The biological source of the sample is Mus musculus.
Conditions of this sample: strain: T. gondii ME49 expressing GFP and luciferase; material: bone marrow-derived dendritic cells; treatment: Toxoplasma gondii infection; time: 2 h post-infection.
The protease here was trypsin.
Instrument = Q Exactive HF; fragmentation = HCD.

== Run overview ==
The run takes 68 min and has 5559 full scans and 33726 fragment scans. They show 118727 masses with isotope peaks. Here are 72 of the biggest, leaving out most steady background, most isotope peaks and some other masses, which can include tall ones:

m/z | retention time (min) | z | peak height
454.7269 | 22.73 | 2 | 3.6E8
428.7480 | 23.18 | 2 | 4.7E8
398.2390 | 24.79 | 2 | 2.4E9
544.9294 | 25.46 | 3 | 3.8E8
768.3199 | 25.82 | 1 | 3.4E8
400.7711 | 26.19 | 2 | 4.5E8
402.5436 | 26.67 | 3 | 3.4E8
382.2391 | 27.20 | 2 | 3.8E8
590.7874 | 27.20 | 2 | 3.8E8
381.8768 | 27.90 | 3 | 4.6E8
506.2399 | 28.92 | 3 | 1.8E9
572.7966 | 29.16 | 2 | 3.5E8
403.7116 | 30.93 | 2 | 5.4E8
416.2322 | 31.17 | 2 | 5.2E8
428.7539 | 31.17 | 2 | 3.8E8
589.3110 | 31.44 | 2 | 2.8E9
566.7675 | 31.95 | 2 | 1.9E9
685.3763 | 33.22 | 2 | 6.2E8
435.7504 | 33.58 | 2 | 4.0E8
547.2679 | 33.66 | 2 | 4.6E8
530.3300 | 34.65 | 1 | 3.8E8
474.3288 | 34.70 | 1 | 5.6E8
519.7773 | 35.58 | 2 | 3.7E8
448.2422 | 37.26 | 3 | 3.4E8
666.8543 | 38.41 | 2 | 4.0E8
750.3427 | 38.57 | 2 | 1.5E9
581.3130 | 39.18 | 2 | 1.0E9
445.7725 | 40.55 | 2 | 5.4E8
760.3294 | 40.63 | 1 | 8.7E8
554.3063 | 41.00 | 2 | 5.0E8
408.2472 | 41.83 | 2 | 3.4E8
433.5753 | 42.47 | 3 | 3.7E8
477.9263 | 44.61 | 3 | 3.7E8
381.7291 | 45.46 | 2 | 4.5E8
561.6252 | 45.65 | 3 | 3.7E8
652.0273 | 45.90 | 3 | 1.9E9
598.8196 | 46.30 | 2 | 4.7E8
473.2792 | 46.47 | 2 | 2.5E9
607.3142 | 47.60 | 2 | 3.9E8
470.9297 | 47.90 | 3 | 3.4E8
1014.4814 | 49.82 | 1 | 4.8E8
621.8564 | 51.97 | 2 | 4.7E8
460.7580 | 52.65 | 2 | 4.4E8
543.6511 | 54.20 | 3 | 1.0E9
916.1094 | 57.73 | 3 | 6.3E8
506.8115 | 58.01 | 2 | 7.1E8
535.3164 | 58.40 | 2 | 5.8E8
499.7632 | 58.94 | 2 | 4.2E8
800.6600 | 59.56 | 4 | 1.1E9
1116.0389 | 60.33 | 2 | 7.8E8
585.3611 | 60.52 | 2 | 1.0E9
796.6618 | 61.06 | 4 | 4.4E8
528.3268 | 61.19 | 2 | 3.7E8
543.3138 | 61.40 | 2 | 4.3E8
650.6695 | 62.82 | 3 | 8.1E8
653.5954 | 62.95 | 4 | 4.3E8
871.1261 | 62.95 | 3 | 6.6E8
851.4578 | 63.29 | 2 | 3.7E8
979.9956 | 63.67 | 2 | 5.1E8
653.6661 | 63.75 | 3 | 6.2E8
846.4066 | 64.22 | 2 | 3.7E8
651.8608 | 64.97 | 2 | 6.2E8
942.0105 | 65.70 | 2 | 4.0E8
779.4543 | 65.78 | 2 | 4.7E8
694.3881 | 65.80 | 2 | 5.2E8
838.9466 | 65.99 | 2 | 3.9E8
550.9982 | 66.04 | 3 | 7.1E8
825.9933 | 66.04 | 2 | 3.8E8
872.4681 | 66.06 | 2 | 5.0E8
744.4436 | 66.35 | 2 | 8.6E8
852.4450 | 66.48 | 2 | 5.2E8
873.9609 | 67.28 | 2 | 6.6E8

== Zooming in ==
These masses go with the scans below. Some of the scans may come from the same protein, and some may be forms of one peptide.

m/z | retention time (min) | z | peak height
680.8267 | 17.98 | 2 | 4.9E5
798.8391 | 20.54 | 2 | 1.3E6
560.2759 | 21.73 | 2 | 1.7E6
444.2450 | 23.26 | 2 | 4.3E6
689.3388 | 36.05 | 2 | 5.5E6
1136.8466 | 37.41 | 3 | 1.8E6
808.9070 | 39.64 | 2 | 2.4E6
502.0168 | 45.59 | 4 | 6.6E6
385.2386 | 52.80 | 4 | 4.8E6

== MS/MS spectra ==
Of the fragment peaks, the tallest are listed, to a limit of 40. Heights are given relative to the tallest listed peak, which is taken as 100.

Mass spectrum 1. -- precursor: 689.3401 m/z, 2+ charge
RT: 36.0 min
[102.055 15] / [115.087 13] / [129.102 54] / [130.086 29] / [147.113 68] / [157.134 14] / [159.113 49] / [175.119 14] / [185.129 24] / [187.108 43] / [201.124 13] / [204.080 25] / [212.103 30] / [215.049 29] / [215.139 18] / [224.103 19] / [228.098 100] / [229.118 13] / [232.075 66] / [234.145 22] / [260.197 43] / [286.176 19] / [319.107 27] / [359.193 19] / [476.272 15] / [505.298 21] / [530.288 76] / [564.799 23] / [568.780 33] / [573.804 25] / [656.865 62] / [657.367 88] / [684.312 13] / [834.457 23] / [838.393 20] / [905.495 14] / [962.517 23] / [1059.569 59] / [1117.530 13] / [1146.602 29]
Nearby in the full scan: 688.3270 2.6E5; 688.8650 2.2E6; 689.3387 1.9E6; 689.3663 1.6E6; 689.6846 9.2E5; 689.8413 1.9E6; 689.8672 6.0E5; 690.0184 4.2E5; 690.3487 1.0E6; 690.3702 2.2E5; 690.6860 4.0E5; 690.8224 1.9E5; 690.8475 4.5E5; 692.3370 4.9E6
ID: AC[+57.0215]SPGASEITGLSK (prob. 0.99)
Source protein: Three-prime repair exonuclease 1 (Trex1, Q91XB0)
Interpreted peaks:
mz,ion
147.113,y1
234.145,y2
505.298,y5
834.457,y8
905.495,y9
962.517,y10
1059.569,y11
530.288,y11++
1146.602,y12
573.804,y12++
232.075,b2
319.107,b3
129.102,y1-H2O
130.086,y1-NH3
564.799,y12-H2O++
204.080,a2
201.124,int. LS
215.139,int. IT
359.193,int. TGLS
102.055,imm E

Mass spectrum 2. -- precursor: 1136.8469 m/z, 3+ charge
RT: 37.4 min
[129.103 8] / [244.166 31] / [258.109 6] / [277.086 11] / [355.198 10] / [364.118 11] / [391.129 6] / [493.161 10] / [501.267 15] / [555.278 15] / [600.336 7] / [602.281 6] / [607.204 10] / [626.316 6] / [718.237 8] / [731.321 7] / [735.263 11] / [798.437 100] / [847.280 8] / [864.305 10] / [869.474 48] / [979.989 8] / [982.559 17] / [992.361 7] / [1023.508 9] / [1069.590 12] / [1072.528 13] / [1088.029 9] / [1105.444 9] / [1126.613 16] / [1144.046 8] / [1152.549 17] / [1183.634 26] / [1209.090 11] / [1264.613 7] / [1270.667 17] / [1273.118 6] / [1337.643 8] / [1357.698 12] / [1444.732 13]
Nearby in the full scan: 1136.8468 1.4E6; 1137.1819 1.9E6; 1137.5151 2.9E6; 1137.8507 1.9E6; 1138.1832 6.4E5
ID: SEM[+15.9949]ENQEQIEESKEQESSSGGSLAPTVQEPK (prob. 0.99)
Source protein: Protein disulfide-isomerase TMX3 (Tmx3, Q8BXZ1)
Interpreted peaks:
mz,ion
244.166,y2
501.267,y4
600.336,y5
798.437,y7
869.474,y8
982.559,y9
1069.590,y10
1126.613,y11
1183.634,y12
1270.667,y13
1357.698,y14
1444.732,y15
979.989,y19++
1023.508,y20++
1088.029,y21++
1152.549,y22++
1209.090,y23++
1273.118,y24++
1337.643,y25++
364.118,b3
493.161,b4
607.204,b5
735.263,b6
864.305,b7
992.361,b8
1105.444,b9
129.103,y1-H2O
355.198,y3-H2O
1264.613,y24-NH3++
718.237,b6-NH3
847.280,b7-NH3
258.109,int. QE
277.086,int. EM[+15.9949]
391.129,int. M[+15.9949]EN
555.278,int. PTVQE

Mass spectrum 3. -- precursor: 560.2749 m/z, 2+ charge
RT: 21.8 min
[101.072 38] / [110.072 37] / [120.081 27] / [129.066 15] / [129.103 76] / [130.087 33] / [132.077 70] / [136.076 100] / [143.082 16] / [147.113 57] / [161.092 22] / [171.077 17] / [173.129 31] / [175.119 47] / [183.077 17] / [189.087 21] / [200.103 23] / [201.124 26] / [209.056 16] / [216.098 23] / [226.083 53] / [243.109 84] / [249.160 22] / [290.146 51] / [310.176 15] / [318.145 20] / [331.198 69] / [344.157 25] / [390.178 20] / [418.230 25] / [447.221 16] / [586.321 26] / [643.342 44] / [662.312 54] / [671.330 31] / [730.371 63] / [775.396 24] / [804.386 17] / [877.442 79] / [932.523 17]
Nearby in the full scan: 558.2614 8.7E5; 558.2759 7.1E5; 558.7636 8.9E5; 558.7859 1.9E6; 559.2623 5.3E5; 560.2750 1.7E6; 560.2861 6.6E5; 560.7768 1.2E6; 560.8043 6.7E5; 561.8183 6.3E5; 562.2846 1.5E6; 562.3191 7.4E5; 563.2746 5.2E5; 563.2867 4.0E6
ID: NQFSGPASPSK (prob. 0.99)
Source protein: 1-phosphatidylinositol 4,5-bisphosphate phosphodiesterase beta-2 (Plcb2, A3KGF7)
Interpreted peaks:
mz,ion
147.113,y1
331.198,y3
418.230,y4
586.321,y6
643.342,y7
730.371,y8
877.442,y9
243.109,b2
390.178,b3
129.103,y1-H2O
130.087,y1-NH3
226.083,b2-NH3
101.072,imm Q
120.081,imm F

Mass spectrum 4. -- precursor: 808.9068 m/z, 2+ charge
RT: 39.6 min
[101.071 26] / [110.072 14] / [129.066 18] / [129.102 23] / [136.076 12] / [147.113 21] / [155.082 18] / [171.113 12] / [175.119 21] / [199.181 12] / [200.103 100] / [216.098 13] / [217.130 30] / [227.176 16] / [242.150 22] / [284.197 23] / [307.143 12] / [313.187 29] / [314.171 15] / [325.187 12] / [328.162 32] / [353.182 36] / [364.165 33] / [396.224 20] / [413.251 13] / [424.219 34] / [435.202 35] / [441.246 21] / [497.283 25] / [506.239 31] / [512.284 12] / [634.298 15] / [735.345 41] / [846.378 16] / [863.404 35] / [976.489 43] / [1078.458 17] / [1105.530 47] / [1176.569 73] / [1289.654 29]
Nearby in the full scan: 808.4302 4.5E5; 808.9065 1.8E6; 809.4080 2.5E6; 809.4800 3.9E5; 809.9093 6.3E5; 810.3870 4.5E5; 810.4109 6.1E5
ID: GAAQLAELQTQAAGC[+57.0215]K (prob. 0.99)
Source protein: 1-phosphatidylinositol 4,5-bisphosphate phosphodiesterase beta-2 (Plcb2, A3KGF7)
Interpreted peaks:
mz,ion
147.113,y1
307.143,y2
364.165,y3
435.202,y4
506.239,y5
634.298,y6
735.345,y7
863.404,y8
976.489,y9
1105.530,y10
1176.569,y11
1289.654,y12
129.066,b2
200.103,b3
328.162,b4
441.246,b5
512.284,b6
129.102,y1-H2O
846.378,y8-NH3
424.219,b5-NH3
101.071,a2
413.251,a5
242.150,int. QL
313.187,int. AQL
314.171,int. LAE

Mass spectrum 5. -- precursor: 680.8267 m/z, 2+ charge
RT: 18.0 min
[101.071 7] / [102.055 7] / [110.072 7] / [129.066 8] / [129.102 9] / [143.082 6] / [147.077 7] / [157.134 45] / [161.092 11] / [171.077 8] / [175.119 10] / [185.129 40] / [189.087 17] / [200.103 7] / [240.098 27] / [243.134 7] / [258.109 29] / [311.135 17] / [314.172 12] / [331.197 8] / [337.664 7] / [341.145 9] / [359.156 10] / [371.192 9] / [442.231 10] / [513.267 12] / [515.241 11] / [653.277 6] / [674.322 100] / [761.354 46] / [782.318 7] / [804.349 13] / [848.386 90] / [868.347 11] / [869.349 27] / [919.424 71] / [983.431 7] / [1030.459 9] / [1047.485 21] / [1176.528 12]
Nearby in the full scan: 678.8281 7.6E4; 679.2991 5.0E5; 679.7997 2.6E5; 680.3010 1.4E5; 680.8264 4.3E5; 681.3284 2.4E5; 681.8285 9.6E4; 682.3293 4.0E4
ID: ALEQASSPSGNGSR (prob. 0.99)
Source protein: Three-prime repair exonuclease 1 (Trex1, Q91XB0)
Interpreted peaks:
mz,ion
175.119,y1
674.322,y7
337.664,y7++
761.354,y8
848.386,y9
919.424,y10
1047.485,y11
1176.528,y12
185.129,b2
314.172,b3
442.231,b4
513.267,b5
1030.459,y11-NH3
515.241,y11-H2O++
157.134,a2
200.103,int. QA
240.098,int. EQ-H2O
243.134,int. LE
258.109,int. EQ
359.156,int. SSPS
371.192,int. LEQ
101.071,imm Q
102.055,imm E

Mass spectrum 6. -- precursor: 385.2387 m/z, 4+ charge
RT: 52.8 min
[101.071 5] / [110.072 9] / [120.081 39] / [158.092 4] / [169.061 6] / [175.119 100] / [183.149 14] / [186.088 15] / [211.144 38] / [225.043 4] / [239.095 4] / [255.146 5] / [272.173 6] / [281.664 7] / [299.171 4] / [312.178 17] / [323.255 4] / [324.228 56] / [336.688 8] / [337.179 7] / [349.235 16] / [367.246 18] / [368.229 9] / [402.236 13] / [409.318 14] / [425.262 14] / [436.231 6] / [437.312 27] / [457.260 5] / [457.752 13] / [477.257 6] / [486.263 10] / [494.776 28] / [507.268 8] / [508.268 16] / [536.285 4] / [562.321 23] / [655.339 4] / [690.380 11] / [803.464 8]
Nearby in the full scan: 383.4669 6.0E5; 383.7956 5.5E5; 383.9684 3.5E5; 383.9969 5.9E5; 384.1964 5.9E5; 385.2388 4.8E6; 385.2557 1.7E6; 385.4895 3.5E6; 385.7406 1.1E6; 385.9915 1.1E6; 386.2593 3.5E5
ID: PLLLLGQLQHLHR (prob. 0.99)
Source protein: Probable aminopeptidase NPEPL1 (Npepl1, Q6NSR8)
Interpreted peaks:
mz,ion
175.119,y1
312.178,y2
425.262,y3
562.321,y4
281.664,y4++
690.380,y5
803.464,y6
402.236,y6++
494.776,y8++
211.144,b2
324.228,b3
437.312,b4
158.092,y1-NH3
337.179,y5-NH3++
457.752,y7-NH3++
486.263,y8-NH3++
183.149,a2
409.318,a4
186.088,int. GQ
299.171,int. LGQ
507.268,int. QLQH
101.071,imm Q
110.072,imm H

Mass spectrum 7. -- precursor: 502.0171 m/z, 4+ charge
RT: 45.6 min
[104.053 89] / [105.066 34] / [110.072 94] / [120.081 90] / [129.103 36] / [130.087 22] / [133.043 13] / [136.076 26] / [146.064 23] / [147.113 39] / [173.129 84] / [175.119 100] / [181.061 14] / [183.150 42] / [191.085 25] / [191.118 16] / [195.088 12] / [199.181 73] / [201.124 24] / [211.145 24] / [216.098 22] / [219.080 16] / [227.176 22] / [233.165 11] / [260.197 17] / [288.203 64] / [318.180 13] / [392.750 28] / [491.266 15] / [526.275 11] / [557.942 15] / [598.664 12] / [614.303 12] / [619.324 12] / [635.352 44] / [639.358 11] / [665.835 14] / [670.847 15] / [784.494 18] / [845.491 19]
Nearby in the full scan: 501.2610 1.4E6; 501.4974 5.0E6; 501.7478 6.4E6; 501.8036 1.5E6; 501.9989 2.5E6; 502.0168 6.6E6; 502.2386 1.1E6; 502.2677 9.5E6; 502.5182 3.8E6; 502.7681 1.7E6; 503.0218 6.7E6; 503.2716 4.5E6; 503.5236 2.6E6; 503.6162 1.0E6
ID: no reliable match

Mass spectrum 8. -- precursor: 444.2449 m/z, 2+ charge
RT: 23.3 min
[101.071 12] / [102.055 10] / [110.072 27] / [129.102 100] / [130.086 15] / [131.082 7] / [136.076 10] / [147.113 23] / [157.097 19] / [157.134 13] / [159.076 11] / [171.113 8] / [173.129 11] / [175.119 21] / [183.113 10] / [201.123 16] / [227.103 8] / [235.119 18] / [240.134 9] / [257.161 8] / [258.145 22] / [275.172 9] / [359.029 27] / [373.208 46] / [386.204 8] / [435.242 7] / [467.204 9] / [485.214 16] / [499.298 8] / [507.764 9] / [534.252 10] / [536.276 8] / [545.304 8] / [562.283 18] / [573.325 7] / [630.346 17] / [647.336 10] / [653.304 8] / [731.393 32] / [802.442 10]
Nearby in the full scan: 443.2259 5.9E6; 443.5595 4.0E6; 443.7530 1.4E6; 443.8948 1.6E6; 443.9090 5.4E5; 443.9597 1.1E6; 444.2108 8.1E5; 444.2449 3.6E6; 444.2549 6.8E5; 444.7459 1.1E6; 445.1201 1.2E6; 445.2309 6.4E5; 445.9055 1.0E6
ID: GVTGSLPEK (prob. 0.99)
Source protein: 1-phosphatidylinositol 4,5-bisphosphate phosphodiesterase beta-2 (Plcb2, A3KGF7)
Interpreted peaks:
mz,ion
147.113,y1
373.208,y3
573.325,y5
630.346,y6
731.393,y7
157.097,b2
258.145,b3
130.086,y1-NH3
240.134,b3-H2O
129.102,a2
435.242,parent-H2O++
131.082,int. TG-CO
159.076,int. TG
173.129,int. VT-CO
183.113,int. VT-H2O
201.123,int. VT
227.103,int. PE
102.055,imm E

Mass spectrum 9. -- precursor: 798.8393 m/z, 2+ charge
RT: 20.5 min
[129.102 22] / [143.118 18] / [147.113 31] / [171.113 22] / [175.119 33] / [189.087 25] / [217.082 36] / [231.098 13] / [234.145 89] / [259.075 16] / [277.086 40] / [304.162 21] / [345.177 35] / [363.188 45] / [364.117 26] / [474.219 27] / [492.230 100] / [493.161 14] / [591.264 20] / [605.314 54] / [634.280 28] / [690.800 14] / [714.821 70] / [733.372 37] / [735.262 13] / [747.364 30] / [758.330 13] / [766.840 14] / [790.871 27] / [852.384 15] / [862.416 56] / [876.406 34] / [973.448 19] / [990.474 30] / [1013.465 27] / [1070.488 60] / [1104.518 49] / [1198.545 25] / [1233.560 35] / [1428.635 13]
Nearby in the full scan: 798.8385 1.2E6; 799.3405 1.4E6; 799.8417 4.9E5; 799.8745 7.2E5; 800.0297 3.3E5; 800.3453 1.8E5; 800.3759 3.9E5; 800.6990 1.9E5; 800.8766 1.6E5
Relative to scan 2, this peptide measures about 1811.85 Da lighter. Recurring here: that scan's b3, b4 and b6.
ID: SEM[+15.9949]ENQEQIEESK (prob. 0.99)
Source protein: Protein disulfide-isomerase TMX3 (Tmx3, Q8BXZ1)
Interpreted peaks:
mz,ion
147.113,y1
234.145,y2
363.188,y3
492.230,y4
605.314,y5
733.372,y6
862.416,y7
990.474,y8
1104.518,y9
1233.560,y10
690.800,y11++
217.082,b2
364.117,b3
493.161,b4
735.262,b6
129.102,y1-H2O
345.177,y3-H2O
474.219,y4-H2O
973.448,y8-NH3
189.087,a2
766.840,parent-CH4SO++
259.075,int. EM[+15.9949]-H2O
277.086,int. EM[+15.9949]

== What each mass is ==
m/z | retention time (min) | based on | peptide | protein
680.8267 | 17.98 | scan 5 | ALEQASSPSGNGSR | Trex1
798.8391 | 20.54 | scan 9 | SEM[+15.9949]ENQEQIEESK | Tmx3
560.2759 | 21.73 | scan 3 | NQFSGPASPSK | Plcb2
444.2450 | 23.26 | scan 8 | GVTGSLPEK | Plcb2
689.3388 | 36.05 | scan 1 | AC[+57.0215]SPGASEITGLSK | Trex1
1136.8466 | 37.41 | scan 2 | SEM[+15.9949]ENQEQIEESKEQESSSGGSLAPTVQEPK | Tmx3
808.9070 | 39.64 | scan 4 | GAAQLAELQTQAAGC[+57.0215]K | Plcb2
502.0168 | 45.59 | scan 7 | no label | -
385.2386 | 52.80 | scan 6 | PLLLLGQLQHLHR | Npepl1

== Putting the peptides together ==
- Scans 1 and 5: 2 peptides of Three-prime repair exonuclease 1 (Trex1, Q91XB0). These scans cover residues 76-89 and 161-174 of its 314 residues.
- Scans 2 and 9: 2 peptides of Protein disulfide-isomerase TMX3 (Tmx3, Q8BXZ1). These scans cover residues 418-448 of its 456 residues.
- Scans 3, 4 and 8: 3 peptides of 1-phosphatidylinositol 4,5-bisphosphate phosphodiesterase beta-2 (Plcb2, A3KGF7). These scans cover residues 465-475, 836-844 and 928-943 of its 1181 residues.